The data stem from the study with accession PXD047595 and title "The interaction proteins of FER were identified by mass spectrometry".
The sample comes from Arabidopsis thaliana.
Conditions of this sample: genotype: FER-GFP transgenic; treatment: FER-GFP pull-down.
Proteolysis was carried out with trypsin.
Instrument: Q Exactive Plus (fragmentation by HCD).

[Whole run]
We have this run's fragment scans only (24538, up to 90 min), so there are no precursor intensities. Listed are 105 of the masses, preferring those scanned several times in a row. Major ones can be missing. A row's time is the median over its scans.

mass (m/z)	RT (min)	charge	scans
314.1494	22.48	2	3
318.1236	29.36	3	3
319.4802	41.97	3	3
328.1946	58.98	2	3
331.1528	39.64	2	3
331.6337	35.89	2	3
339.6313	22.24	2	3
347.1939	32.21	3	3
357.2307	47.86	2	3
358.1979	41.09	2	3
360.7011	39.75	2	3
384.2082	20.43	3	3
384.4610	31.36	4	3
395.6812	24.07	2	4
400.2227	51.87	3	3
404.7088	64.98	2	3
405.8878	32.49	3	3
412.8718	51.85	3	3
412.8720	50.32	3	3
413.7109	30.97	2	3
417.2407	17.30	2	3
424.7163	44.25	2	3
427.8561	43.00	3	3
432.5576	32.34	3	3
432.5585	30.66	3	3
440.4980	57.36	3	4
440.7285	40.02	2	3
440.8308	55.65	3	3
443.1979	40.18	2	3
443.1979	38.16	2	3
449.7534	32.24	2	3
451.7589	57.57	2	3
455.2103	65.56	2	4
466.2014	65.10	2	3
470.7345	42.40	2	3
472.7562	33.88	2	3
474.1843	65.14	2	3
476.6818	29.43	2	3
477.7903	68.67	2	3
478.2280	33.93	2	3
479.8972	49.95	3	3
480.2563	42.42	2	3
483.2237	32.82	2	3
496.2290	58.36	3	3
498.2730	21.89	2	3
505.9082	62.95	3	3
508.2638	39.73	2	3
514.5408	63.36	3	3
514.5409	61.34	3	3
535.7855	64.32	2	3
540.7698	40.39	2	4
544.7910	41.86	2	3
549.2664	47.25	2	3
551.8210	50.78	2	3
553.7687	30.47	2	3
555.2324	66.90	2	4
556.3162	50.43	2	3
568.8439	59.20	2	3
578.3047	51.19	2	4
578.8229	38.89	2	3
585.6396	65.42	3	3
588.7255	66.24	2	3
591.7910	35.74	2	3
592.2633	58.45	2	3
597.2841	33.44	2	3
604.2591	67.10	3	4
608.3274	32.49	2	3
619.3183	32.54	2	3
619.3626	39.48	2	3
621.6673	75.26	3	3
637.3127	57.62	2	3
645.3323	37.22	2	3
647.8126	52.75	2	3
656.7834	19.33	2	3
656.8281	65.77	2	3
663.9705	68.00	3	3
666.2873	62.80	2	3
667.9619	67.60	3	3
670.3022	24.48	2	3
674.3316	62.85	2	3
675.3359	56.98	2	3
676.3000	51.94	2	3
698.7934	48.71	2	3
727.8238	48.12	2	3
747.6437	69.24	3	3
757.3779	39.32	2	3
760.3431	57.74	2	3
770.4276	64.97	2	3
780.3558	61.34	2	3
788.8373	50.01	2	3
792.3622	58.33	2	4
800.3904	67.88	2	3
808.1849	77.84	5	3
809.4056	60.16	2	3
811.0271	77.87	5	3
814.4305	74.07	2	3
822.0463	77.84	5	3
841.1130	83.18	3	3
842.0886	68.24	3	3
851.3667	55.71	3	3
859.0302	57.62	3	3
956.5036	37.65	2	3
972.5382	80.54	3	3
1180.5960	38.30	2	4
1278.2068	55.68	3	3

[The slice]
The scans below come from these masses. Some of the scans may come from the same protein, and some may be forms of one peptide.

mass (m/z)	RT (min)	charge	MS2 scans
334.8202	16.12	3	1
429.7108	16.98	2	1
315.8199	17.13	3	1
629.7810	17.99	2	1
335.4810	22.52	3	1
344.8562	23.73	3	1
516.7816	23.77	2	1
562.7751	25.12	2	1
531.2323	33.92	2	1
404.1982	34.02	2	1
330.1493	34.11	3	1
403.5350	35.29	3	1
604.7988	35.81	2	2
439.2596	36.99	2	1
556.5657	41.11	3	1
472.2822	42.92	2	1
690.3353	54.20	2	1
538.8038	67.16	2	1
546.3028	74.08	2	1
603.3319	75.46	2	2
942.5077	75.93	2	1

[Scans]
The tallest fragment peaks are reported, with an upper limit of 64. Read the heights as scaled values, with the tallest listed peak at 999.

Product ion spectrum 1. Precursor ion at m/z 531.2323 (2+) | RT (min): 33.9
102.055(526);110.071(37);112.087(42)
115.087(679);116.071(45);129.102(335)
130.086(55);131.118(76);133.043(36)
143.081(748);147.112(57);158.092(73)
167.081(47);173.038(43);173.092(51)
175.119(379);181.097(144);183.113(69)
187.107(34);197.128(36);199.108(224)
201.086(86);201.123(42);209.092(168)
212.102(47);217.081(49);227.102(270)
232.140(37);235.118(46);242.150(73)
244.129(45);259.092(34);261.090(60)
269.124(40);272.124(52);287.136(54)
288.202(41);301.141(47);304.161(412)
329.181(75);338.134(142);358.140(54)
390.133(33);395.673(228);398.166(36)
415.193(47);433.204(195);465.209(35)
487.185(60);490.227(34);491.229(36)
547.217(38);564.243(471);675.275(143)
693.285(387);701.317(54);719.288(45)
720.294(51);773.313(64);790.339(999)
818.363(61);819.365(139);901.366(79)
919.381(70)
Likeliest peptide: AAEPEMEER (very high)
Source protein: Cytochrome c1 1, heme protein, mitochondrial (CYC1-1, Q9LK29) (or a close relative)
Matched peaks:
102.055 → Imm-E
112.087 → Imm-R-NH3
115.087 → a2
143.081 → b2
158.092 → y1-NH3
173.092 → internal-AE-CO
175.119 → y1
199.108 → internal-EP-CO
201.086 → internal-AE
209.092 → internal-EP-H2O
227.102 → internal-EP
244.129 → a3
259.092 → internal-EE
261.090 → internal-EM
272.124 → b3
287.136 → y2-NH3
304.161 → y2
358.140 → internal-PEM
390.133 → internal-EME
395.673 → y6(2+)
415.193 → y3-H2O
433.204 → y3
487.185 → internal-EPEM
547.217 → y4-NH3
564.243 → y4
675.275 → y5-H2O
693.285 → y5
773.313 → y6-NH3
790.339 → y6
901.366 → y7-H2O
919.381 → y7

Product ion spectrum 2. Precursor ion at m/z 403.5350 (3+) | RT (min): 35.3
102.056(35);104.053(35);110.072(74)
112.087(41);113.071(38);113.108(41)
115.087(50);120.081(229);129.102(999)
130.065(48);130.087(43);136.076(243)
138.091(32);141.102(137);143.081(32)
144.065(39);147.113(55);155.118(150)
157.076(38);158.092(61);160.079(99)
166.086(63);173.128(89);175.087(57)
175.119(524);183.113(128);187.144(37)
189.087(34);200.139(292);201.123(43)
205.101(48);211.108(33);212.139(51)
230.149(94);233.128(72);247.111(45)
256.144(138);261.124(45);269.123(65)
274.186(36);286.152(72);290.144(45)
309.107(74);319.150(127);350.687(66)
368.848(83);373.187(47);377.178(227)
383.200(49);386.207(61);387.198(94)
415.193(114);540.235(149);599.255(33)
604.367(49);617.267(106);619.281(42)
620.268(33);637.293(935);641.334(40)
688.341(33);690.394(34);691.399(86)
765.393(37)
Likeliest peptide: NLDTKPYSDR (very high)
Source protein: Glutamine synthetase, chloroplastic/mitochondrial (GLN2, Q43127)
Matched peaks:
112.087 → Imm-R-NH3
136.076 → Imm-Y
158.092 → y1-NH3
175.119 → y1
200.139 → a2
211.108 → b2-NH3
290.144 → y2
319.150 → y5(2+)
377.178 → y3
383.200 → y6(2+)
540.235 → y4
619.281 → y5-H2O
620.268 → y5-NH3
637.293 → y5
765.393 → y6

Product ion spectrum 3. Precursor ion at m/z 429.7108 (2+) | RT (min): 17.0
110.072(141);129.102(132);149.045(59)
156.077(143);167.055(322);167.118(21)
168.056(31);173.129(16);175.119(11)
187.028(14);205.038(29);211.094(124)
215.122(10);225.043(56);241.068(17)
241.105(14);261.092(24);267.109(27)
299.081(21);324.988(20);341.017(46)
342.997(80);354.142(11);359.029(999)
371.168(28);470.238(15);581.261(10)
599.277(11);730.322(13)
Likeliest peptide: KMEVSQH (high)
Source protein: Large ribosomal subunit protein eL43y (RPL37AC, Q8RXU5) (or a close relative)
Matched peaks:
110.072 → Imm-H
156.077 → y1
267.109 → y2-NH3
354.142 → y3-NH3
371.168 → y3
470.238 → y4
581.261 → y5-H2O
599.277 → y5
730.322 → y6

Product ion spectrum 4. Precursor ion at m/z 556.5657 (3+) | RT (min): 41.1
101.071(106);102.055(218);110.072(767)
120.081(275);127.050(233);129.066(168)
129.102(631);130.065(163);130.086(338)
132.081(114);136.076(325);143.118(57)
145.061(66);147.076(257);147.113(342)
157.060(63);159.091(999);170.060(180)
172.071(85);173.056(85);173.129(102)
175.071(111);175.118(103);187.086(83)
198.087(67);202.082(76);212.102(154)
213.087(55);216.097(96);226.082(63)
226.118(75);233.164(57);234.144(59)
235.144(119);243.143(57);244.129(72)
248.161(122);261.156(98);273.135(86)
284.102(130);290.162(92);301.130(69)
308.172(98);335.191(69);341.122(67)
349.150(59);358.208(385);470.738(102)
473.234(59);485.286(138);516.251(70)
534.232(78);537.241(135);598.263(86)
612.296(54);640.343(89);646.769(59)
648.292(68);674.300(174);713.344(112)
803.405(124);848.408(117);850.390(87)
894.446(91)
Likeliest peptide: GDWNGAGC(cam)HTNYSTK (very high)
Source protein: Glutamine synthetase, chloroplastic/mitochondrial (GLN2, Q43127)
Matched peaks:
110.072 → Imm-H
129.102 → y1-H2O
130.086 → y1-NH3
136.076 → Imm-Y
145.061 → a2
147.113 → y1
159.091 → y3-H2O(2+)
173.056 → b2
248.161 → y2
335.191 → y3
341.122 → b3-H2O
534.232 → y9(2+)
598.263 → y11(2+)
612.296 → y5
646.769 → y12-NH3(2+)
713.344 → y6

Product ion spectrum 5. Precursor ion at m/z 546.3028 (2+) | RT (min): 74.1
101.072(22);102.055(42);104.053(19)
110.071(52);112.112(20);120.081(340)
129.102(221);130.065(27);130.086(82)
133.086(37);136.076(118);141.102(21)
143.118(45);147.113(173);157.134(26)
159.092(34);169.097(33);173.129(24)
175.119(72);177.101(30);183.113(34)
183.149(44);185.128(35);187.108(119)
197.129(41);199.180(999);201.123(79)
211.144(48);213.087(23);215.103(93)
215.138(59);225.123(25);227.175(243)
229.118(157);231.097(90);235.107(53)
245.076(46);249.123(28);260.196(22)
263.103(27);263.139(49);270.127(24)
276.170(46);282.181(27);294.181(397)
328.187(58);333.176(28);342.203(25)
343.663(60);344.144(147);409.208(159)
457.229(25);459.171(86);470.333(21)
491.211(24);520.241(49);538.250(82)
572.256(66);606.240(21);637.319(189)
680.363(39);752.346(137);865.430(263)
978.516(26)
Likeliest peptide: LILDVEDFK (very high)
Source protein: Biotin carboxylase, chloroplastic (CAC2, O04983)
Matched peaks:
102.055 → Imm-E
120.081 → Imm-F
129.102 → y1-H2O
130.086 → y1-NH3
147.113 → y1
187.108 → internal-DV-CO
199.180 → a2
201.123 → internal-LD-CO
215.103 → internal-DV
227.175 → b2
229.118 → internal-LD
235.107 → internal-DF-CO
245.076 → internal-ED
263.103 → internal-DF
276.170 → y2-H2O
294.181 → y2
328.187 → internal-LDV
342.203 → internal-ILD
344.144 → internal-DVE
409.208 → y3
457.229 → internal-LDVE
459.171 → internal-DVED
491.211 → internal-VEDF
520.241 → y4-H2O
538.250 → y4
637.319 → y5
752.346 → y6
865.430 → y7
978.516 → y8

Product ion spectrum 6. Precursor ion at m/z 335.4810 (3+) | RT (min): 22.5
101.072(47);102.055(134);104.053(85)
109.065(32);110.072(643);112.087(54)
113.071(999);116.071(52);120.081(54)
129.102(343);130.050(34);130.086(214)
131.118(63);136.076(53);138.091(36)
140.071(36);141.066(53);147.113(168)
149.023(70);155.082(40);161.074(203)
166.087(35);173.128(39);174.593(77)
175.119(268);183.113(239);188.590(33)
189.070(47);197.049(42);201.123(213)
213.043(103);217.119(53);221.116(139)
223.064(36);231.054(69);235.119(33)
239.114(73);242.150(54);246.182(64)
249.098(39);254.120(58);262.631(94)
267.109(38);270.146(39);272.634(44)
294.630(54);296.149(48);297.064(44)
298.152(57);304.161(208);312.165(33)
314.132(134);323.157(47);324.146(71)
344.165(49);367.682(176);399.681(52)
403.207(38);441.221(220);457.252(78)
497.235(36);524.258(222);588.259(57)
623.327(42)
Likeliest peptide: GMEVM(ox)HER (very high)
Source protein: Photosystem II protein D1 (psbA, P83755)
Matched peaks:
102.055 → Imm-E
104.053 → Imm-M
110.072 → Imm-H
112.087 → Imm-R-NH3
161.074 → a2
175.119 → y1
189.070 → b2
221.116 → y3(2+)
262.631 → y4-CH4SO(2+)
294.630 → y4(2+)
304.161 → y2
312.165 → y5-CH4SO(2+)
344.165 → y5(2+)
399.681 → y6-H2O(2+)
441.221 → y3
524.258 → y4-CH4SO
588.259 → y4
623.327 → y5-CH4SO

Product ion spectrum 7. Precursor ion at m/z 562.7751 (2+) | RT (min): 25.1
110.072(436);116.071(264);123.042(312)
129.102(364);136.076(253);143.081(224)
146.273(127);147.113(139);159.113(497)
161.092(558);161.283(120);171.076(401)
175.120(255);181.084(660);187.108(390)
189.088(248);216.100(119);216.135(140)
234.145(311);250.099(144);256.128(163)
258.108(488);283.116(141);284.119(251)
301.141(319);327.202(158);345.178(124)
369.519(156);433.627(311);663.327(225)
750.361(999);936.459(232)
Likeliest peptide: TSSVSVSNESK (high)
Source protein: hypothetical protein (AXX17_At5g34440, A0A178UAG3)
Matched peaks:
129.102 → y1-H2O
147.113 → y1
159.113 → internal-SV-CO
161.092 → a2
171.076 → b2-H2O
187.108 → internal-SV
189.088 → b2
216.135 → y2-H2O
234.145 → y2
258.108 → b3-H2O
345.178 → y3-H2O
663.327 → y6
750.361 → y7
936.459 → y9

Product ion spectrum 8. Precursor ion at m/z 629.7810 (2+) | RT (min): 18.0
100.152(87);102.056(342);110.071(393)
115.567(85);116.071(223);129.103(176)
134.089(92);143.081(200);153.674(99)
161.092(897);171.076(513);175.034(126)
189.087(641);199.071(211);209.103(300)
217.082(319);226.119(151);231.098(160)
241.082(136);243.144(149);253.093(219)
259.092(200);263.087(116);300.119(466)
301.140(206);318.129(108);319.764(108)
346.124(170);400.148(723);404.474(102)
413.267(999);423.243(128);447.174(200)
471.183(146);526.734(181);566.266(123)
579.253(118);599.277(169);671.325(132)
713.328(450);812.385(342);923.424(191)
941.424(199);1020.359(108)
Likeliest peptide: TSEEVNKAHDE (very high)
Source protein: Signal peptide peptidase (SPP, O81062)
Matched peaks:
102.056 → Imm-E
110.071 → Imm-H
161.092 → a2
171.076 → b2-H2O
189.087 → b2
199.071 → internal-SE-H2O
209.103 → internal-AH
217.082 → internal-SE
231.098 → internal-EE-CO
241.082 → internal-EE-H2O
243.144 → internal-NK
253.093 → internal-HD
259.092 → internal-EE
263.087 → y2
300.119 → b3-H2O
318.129 → b3
346.124 → internal-SEE
400.148 → y3
447.174 → b4
471.183 → y4
526.734 → y9-H2O(2+)
579.253 → y10(2+)
599.277 → y5
713.328 → y6
812.385 → y7
923.424 → y8-H2O
941.424 → y8

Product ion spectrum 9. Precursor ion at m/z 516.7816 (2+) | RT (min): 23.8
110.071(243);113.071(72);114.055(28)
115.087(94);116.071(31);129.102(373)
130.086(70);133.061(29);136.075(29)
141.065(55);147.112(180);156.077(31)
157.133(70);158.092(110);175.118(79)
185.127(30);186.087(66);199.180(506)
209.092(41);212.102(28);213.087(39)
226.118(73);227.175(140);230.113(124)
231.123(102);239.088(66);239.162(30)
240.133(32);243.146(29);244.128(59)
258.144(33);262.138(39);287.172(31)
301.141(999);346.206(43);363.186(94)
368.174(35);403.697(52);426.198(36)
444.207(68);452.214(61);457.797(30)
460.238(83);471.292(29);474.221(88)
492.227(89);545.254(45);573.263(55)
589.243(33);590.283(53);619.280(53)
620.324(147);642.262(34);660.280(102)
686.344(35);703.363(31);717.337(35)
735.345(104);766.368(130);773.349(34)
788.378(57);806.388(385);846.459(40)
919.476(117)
Likeliest peptide: ILADKETDK (very high)
Source protein: Dihydrolipoyl dehydrogenase 1, mitochondrial (LPD1, Q9M5K3) (or a close relative)
Matched peaks:
129.102 → y1-H2O
130.086 → y1-NH3
147.112 → y1
199.180 → a2
227.175 → b2
244.128 → y2-H2O
262.138 → y2
363.186 → y3
368.174 → y6(2+)
403.697 → y7(2+)
444.207 → internal-ADKE
460.238 → y8(2+)
474.221 → y4-H2O
492.227 → y4
620.324 → y5
717.337 → y6-H2O
735.345 → y6
788.378 → y7-H2O
806.388 → y7
919.476 → y8

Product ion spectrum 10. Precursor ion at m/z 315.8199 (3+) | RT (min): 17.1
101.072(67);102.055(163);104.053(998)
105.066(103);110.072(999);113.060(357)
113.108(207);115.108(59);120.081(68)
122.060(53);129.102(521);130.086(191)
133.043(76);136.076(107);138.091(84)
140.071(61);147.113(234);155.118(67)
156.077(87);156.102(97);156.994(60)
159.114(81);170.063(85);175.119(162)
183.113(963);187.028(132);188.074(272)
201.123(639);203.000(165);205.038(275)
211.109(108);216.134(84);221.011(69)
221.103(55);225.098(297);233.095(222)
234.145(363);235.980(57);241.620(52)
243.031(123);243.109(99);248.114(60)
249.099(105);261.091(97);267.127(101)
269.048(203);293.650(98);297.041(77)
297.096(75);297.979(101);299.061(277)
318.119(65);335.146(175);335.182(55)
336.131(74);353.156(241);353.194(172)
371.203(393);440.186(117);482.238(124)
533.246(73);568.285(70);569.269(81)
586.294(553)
Likeliest peptide: MEVSQHSK (very high)
Source protein: Large ribosomal subunit protein eL43y (RPL37AC, Q8RXU5)
Matched peaks:
101.072 → Imm-Q
102.055 → Imm-E
104.053 → Imm-M
110.072 → Imm-H
129.102 → y1-H2O
130.086 → y1-NH3
147.113 → y1
216.134 → y2-H2O
233.095 → a2
234.145 → y2
241.620 → y4-NH3(2+)
261.091 → b2
293.650 → y5(2+)
335.146 → internal-SQH-H2O
353.156 → internal-SQH
353.194 → y3-H2O
371.203 → y3
440.186 → internal-SQHS
482.238 → y4-NH3
568.285 → y5-H2O
569.269 → y5-NH3
586.294 → y5

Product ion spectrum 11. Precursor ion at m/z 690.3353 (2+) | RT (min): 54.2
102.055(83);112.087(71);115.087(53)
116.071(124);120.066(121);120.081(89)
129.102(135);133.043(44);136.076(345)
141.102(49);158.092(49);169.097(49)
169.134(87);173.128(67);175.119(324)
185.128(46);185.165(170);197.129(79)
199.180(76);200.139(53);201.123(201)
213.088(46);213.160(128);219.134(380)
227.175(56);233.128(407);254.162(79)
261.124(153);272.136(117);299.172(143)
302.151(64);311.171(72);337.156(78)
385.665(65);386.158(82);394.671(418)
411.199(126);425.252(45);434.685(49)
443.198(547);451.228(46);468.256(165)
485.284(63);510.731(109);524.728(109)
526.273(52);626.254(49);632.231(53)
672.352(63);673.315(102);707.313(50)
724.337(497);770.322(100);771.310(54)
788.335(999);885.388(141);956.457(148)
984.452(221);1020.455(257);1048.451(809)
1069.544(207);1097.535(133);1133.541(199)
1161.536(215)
Likeliest peptide: RPASNM(ox)DPYIVT (very high)
Source protein: Glutamine synthetase, chloroplastic/mitochondrial (GLN2, Q43127) (or a close relative)
Matched peaks:
102.055 → y1-H2O
112.087 → Imm-R-NH3
120.066 → y1
136.076 → Imm-Y
141.102 → internal-PA-CO
169.097 → internal-PA
185.165 → internal-IV-CO
201.123 → y2-H2O
213.088 → internal-DP
213.160 → internal-IV
219.134 → y2
233.128 → internal-PY-CO
254.162 → b2
261.124 → internal-PY
337.156 → b6(2+)
385.665 → b7-H2O(2+)
386.158 → b7-NH3(2+)
394.671 → b7(2+)
434.685 → b8-NH3(2+)
443.198 → b8(2+)
524.728 → b9(2+)
526.273 → b5
632.231 → internal-PASNM(ox)D
673.315 → b6
724.337 → b7-CH4SO
770.322 → b7-H2O
771.310 → b7-NH3
788.335 → b7
885.388 → b8
984.452 → b9-CH4SO
1020.455 → a9
1048.451 → b9
1097.535 → b10-CH4SO
1133.541 → a10
1161.536 → b10

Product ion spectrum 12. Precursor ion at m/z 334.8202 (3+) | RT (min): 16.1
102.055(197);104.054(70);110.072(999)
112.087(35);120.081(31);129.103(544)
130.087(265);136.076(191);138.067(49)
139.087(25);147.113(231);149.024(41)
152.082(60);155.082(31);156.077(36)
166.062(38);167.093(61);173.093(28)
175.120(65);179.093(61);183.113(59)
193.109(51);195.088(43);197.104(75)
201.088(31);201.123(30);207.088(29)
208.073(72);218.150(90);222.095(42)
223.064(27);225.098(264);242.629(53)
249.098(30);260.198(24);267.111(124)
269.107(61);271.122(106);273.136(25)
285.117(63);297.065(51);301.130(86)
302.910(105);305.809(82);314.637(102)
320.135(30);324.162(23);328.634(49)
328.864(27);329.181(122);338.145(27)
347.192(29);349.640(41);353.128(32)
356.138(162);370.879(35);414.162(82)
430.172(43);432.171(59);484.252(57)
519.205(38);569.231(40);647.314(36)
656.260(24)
Likeliest peptide: SHMYHEAK (very high)
Source protein: Dihydrolipoyl dehydrogenase 1, mitochondrial (LPD1, Q9M5K3) (or a close relative)
Matched peaks:
102.055 → Imm-E
104.054 → Imm-M
110.072 → Imm-H
129.103 → y1-H2O
130.087 → y1-NH3
136.076 → Imm-Y
147.113 → y1
173.093 → internal-EA-CO
197.104 → a2
201.088 → internal-EA
201.123 → y2-NH3
207.088 → b2-H2O
218.150 → y2
225.098 → b2
242.629 → y4(2+)
249.098 → internal-HE-H2O
267.111 → internal-HE
269.107 → internal-HM
273.136 → internal-YH-CO
301.130 → internal-YH
305.809 → y7(3+)
320.135 → internal-HEA-H2O
324.162 → y5(2+)
328.634 → b5(2+)
329.181 → y3-H2O
338.145 → internal-HEA
347.192 → y3
356.138 → b3
430.172 → internal-YHE
432.171 → internal-HMY
484.252 → y4
519.205 → b4
569.231 → internal-HMYH
647.314 → y5
656.260 → b5

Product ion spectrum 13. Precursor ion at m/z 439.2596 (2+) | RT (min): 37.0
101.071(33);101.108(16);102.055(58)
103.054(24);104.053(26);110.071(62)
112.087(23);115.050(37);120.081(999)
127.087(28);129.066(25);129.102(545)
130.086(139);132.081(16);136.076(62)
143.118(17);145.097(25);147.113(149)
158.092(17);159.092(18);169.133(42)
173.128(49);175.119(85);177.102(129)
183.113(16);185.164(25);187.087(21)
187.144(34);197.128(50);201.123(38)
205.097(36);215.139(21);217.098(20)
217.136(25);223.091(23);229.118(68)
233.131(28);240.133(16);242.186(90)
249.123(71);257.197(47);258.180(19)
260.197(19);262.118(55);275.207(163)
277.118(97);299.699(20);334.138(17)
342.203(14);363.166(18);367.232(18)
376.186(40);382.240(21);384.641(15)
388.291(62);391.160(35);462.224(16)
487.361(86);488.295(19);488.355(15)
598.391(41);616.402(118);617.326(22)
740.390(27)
Likeliest peptide: GGFEVIKK (very high)
Source protein: Glutamine synthetase, chloroplastic/mitochondrial (GLN2, Q43127)
Matched peaks:
101.108 → Imm-K
102.055 → Imm-E
115.050 → b2
120.081 → Imm-F
129.102 → y1-H2O
130.086 → y1-NH3
147.113 → y1
177.102 → internal-GF-CO
201.123 → internal-EV-CO
205.097 → internal-GF
229.118 → internal-EV
242.186 → internal-IK
249.123 → internal-FE-CO
257.197 → y2-H2O
258.180 → y2-NH3
262.118 → b3
275.207 → y2
277.118 → internal-FE
299.699 → y5-H2O(2+)
334.138 → internal-GFE
342.203 → internal-EVI
363.166 → a4
376.186 → internal-FEV
382.240 → y6(2+)
388.291 → y3
391.160 → b4
487.361 → y4
598.391 → y5-H2O
616.402 → y5

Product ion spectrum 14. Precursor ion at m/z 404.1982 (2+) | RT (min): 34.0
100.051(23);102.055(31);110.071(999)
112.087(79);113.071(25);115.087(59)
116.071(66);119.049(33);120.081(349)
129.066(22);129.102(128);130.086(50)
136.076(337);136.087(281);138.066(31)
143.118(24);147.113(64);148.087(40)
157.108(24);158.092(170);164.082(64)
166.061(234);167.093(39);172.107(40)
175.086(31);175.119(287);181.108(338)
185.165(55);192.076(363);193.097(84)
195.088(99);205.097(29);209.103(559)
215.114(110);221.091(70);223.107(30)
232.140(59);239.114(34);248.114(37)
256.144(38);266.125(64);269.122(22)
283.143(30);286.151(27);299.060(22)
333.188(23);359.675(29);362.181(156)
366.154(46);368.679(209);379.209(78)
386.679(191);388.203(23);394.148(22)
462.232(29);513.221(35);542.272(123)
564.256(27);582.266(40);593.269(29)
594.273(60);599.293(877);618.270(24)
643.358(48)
Likeliest peptide: AHGYFGR (very high)
Source protein: Photosystem II protein D1 (psbA, P83755)
Matched peaks:
110.071 → Imm-H
112.087 → Imm-R-NH3
120.081 → Imm-F
136.076 → Imm-Y
157.108 → y1-H2O
158.092 → y1-NH3
167.093 → internal-HG-CO
175.119 → y1
181.108 → a2
193.097 → internal-GY-CO
195.088 → internal-HG
205.097 → internal-FG
209.103 → b2
215.114 → y2-NH3
221.091 → internal-GY
232.140 → y2
248.114 → b3-H2O
266.125 → b3
362.181 → y3-NH3
368.679 → y6(2+)
379.209 → y3
542.272 → y4
582.266 → y5-NH3
599.293 → y5

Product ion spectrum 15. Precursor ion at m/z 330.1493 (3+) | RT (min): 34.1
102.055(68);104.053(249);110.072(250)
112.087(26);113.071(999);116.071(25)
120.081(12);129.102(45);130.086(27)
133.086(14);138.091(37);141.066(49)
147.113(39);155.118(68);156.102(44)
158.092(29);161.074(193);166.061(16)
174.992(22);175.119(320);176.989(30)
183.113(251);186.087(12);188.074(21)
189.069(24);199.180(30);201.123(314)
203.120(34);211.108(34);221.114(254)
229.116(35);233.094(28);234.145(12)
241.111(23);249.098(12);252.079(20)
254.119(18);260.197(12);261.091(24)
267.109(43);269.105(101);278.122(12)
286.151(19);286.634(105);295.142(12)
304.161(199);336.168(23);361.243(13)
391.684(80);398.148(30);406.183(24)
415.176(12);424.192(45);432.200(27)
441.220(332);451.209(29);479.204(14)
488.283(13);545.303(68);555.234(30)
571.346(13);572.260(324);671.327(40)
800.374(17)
Against scan 6, the neutral mass is about 16.00 Da lighter. The peaks in common include that scan's b2, y1, y2, y3 and y3(2+). Moved by the same mass, divided by the ion's charge: scan 6's y4 to 572.260, y4(2+) to 286.634, y5(2+) to 336.168.
Likeliest peptide: GMEVMHER (very high)
Source protein: Photosystem II protein D1 (psbA, P83755)
Matched peaks:
102.055 → Imm-E
104.053 → Imm-M
110.072 → Imm-H
112.087 → Imm-R-NH3
158.092 → y1-NH3
161.074 → a2
175.119 → y1
189.069 → b2
201.123 → internal-EV-CO
211.108 → internal-EV-H2O
221.114 → y3(2+)
229.116 → internal-EV
233.094 → internal-ME-CO
241.111 → internal-MH-CO
249.098 → internal-HE-H2O
261.091 → internal-ME
267.109 → internal-HE
269.105 → internal-MH
278.122 → y4-NH3(2+)
286.151 → y2-H2O
286.634 → y4(2+)
304.161 → y2
336.168 → y5(2+)
391.684 → y6-H2O(2+)
398.148 → internal-MHE
424.192 → y3-NH3
441.220 → y3
555.234 → y4-NH3
572.260 → y4
671.327 → y5
800.374 → y6

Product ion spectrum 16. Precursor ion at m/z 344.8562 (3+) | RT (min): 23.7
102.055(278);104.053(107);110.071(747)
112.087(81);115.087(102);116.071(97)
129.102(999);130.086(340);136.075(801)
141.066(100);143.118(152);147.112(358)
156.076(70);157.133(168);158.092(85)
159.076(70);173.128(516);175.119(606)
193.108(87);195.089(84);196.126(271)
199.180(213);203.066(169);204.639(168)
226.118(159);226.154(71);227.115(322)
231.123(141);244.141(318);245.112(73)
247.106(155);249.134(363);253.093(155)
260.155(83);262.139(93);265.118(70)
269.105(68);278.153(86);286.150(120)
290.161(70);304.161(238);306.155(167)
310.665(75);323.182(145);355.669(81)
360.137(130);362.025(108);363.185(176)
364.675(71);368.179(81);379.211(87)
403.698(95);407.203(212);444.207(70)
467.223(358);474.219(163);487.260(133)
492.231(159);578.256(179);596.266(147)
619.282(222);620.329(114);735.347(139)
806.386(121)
The same neutral mass as scan 9, in a different charge state and at about the same time. The peaks in common include scan 9's y2, y3, y4, y5, y6, y6(2+), y7 and y7(2+).
Likeliest peptide: ILADKETDK (very high)
Source protein: Dihydrolipoyl dehydrogenase 1, mitochondrial (LPD1, Q9M5K3) (or a close relative)
Matched peaks:
102.055 → Imm-E
129.102 → y1-H2O
130.086 → y1-NH3
147.112 → y1
199.180 → a2
245.112 → y2-NH3
262.139 → y2
310.665 → y5(2+)
363.185 → y3
368.179 → y6(2+)
403.698 → y7(2+)
474.219 → y4-H2O
492.231 → y4
620.329 → y5
735.347 → y6
806.386 → y7

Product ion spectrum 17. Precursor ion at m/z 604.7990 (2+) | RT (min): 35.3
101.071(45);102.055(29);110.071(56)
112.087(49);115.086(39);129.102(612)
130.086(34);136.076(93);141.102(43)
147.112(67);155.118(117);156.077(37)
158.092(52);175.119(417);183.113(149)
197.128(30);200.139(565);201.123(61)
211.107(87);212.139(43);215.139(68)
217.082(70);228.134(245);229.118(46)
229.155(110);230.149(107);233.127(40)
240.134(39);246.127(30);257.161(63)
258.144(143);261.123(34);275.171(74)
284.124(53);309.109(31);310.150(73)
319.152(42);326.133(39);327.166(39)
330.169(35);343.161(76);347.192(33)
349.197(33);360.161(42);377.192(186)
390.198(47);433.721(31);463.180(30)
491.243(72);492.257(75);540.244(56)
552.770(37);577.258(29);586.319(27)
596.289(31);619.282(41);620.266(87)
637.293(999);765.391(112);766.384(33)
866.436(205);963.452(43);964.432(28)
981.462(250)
Same neutral mass as scan 2, at another charge and at about the same time. Recurring here: that scan's y1, y4, y5, y5(2+) and y6.
Likeliest peptide: NLDTKPYSDR (very high)
Source protein: Glutamine synthetase, chloroplastic/mitochondrial (GLN2, Q43127)
Matched peaks:
112.087 → Imm-R-NH3
136.076 → Imm-Y
158.092 → y1-NH3
175.119 → y1
200.139 → a2
201.123 → internal-LD-CO
211.107 → b2-NH3
212.139 → internal-TK-H2O
217.082 → internal-DT
228.134 → b2
229.118 → internal-LD
230.149 → internal-TK
233.127 → internal-PY-CO
261.123 → internal-PY
319.152 → y5(2+)
326.133 → b3-NH3
343.161 → b3
433.721 → y7(2+)
463.180 → internal-PYSD
540.244 → y4
596.289 → prec-NH3(2+)
619.282 → y5-H2O
620.266 → y5-NH3
637.293 → y5
765.391 → y6
866.436 → y7
963.452 → y8-H2O
964.432 → y8-NH3
981.462 → y8

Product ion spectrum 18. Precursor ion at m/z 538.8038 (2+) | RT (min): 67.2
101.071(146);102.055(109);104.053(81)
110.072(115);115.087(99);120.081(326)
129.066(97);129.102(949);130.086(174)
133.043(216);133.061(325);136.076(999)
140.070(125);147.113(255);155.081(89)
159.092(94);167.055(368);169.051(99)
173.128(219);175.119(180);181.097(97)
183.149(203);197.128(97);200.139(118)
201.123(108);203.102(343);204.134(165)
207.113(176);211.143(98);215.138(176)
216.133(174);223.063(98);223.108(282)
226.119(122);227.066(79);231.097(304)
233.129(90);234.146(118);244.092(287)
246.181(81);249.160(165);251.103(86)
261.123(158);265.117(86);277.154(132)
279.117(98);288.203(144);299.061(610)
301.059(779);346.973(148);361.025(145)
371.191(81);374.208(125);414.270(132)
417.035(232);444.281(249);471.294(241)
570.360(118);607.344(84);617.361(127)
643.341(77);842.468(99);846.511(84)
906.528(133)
Likeliest peptide: TEYLVGPIGK (high)
Source protein: Glutathione S-transferase F10 (GSTF10, P42761)
Matched peaks:
102.055 → Imm-E
129.102 → y1-H2O
130.086 → y1-NH3
136.076 → Imm-Y
147.113 → y1
203.102 → a2
204.134 → y2
231.097 → b2
414.270 → y4
471.294 → y5
570.360 → y6
846.511 → y8

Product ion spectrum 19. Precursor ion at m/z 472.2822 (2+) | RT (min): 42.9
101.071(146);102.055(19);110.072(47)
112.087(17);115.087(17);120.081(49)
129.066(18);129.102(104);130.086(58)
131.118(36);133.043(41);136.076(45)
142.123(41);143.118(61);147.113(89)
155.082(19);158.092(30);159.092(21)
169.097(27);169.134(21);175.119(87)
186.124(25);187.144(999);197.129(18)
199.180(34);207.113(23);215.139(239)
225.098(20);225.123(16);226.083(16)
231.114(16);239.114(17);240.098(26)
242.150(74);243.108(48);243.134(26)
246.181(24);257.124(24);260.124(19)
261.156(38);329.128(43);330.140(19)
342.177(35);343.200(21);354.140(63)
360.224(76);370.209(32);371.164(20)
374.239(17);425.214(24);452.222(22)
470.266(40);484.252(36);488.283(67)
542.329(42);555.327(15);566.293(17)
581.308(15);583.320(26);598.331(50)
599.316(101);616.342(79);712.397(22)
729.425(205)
Likeliest peptide: TLLQQNVK (very high)
Source protein: Glutamine synthetase, chloroplastic/mitochondrial (GLN2, Q43127)
Matched peaks:
101.071 → Imm-Q
129.102 → y1-H2O
130.086 → y1-NH3
147.113 → y1
187.144 → a2
197.129 → b2-H2O
215.139 → b2
242.150 → internal-LQ
243.108 → internal-QN
246.181 → y2
257.124 → internal-QQ
342.177 → internal-QNV
343.200 → y3-NH3
360.224 → y3
370.209 → internal-LQQ
371.164 → internal-QQN
484.252 → internal-LQQN
488.283 → y4
599.316 → y5-NH3
616.342 → y5
712.397 → y6-NH3
729.425 → y6

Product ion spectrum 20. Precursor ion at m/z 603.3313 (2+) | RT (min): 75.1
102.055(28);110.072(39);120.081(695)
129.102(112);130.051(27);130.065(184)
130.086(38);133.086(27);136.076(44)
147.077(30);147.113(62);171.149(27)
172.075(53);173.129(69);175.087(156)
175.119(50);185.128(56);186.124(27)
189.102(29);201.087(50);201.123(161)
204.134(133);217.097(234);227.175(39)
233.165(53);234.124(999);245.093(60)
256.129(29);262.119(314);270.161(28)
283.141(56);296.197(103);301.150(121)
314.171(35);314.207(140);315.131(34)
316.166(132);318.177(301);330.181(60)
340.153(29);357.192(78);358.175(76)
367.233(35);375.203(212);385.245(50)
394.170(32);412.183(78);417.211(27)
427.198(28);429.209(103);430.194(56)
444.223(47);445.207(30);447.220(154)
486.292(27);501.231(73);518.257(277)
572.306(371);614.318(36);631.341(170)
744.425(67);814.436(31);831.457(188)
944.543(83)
Likeliest peptide: NFLSLLAENGK (very high)
Source protein: ATP synthase subunit O, mitochondrial (At5g13450, Q96251)
Matched peaks:
102.055 → Imm-E
120.081 → Imm-F
129.102 → y1-H2O
130.086 → y1-NH3
147.113 → y1
173.129 → internal-LS-CO
185.128 → internal-LA
186.124 → y2-H2O
201.087 → internal-AE
201.123 → internal-LS
204.134 → y2
227.175 → internal-LL
234.124 → a2
245.093 → b2-NH3
262.119 → b2
296.197 → internal-LSL-H2O
301.150 → y3-NH3
314.171 → internal-LAE
314.207 → internal-LSL
315.131 → internal-AEN
318.177 → y3
357.192 → b3-H2O
358.175 → b3-NH3
375.203 → b3
385.245 → internal-SLLA
429.209 → y4-H2O
430.194 → y4-NH3
444.223 → b4-H2O
445.207 → b4-NH3
447.220 → y4
501.231 → y5-NH3
518.257 → y5
614.318 → y6-NH3
631.341 → y6
744.425 → y7
814.436 → y8-NH3
831.457 → y8
944.543 → y9

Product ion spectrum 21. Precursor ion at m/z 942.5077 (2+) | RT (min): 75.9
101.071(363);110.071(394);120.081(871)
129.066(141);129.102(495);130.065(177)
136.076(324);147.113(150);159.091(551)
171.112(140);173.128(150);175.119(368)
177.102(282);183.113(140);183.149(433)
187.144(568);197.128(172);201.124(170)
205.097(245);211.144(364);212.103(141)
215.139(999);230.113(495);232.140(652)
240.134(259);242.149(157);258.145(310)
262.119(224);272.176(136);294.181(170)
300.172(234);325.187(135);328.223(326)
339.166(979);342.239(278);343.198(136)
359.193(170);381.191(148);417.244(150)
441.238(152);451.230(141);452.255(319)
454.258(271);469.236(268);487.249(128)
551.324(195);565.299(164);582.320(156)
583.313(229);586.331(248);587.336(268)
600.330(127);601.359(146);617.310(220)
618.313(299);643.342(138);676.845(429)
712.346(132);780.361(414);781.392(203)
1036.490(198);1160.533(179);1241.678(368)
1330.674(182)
Likeliest peptide: TLLWEPTLEAEALAAQK (moderate)
Source protein: Glutamine synthetase, chloroplastic/mitochondrial (GLN2, Q43127), if the peptide is right
Matched peaks:
101.071 → Imm-Q
129.102 → y1-H2O
147.113 → y1
159.091 → Imm-W
187.144 → a2
197.128 → b2-H2O
215.139 → b2
258.145 → y2-NH3
328.223 → b3
417.244 → y4
601.359 → y6
643.342 → b5
676.845 → y13-H2O(2+)
1241.678 → y12

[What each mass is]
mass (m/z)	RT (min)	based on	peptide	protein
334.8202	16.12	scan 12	SHMYHEAK	LPD1 (or a close relative)
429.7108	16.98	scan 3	KMEVSQH	RPL37AC (or a close relative)
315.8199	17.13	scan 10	MEVSQHSK	RPL37AC
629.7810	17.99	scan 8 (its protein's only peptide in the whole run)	TSEEVNKAHDE	SPP (rests on one peptide)
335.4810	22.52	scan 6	GMEVM(ox)HER	psbA
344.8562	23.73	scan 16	ILADKETDK	LPD1 (or a close relative)
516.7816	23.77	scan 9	ILADKETDK	LPD1 (or a close relative)
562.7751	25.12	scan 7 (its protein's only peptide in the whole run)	TSSVSVSNESK	hypothetical protein (A0A178UAG3) (rests on one peptide)
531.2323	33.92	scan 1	AAEPEMEER	CYC1-1 (or a close relative)
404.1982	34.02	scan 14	AHGYFGR	psbA
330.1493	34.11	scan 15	GMEVMHER	psbA
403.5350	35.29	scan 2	NLDTKPYSDR	GLN2
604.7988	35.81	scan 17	NLDTKPYSDR	GLN2
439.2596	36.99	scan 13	GGFEVIKK	GLN2
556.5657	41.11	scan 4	GDWNGAGC(cam)HTNYSTK	GLN2
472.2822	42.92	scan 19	TLLQQNVK	GLN2
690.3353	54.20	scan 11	RPASNM(ox)DPYIVT	GLN2 (or a close relative)
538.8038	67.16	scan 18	TEYLVGPIGK	GSTF10
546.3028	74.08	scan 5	LILDVEDFK	CAC2
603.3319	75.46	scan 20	NFLSLLAENGK	At5g13450
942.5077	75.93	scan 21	TLLWEPTLEAEALAAQK (uncertain)	GLN2, if the peptide is right

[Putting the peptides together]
- Scans 2, 4, 11, 13, 17 and 19: 5 peptides of Glutamine synthetase, chloroplastic/mitochondrial (GLN2, Q43127). These scans cover residues 67-76, 191-198, 299-313, 319-326 and 391-402 of its 430 residues. 1 of the peptides could also come from a close relative. Scan 21 may belong here too.
- Scans 3 and 10: 2 peptides of Large ribosomal subunit protein eL43y (RPL37AC, Q8RXU5). These scans cover residues 28-36 of its 92 residues. 1 of the peptides could also come from a close relative.
- Scans 6, 14 and 15: 2 peptides of Photosystem II protein D1 (psbA, P83755). These scans cover residues 251-257 and 327-334 of its 353 residues.
- Scans 9, 12 and 16: 2 peptides of Dihydrolipoyl dehydrogenase 1, mitochondrial (LPD1, Q9M5K3). These scans cover residues 97-104 and 440-448 of its 507 residues. Each could also come from a close relative.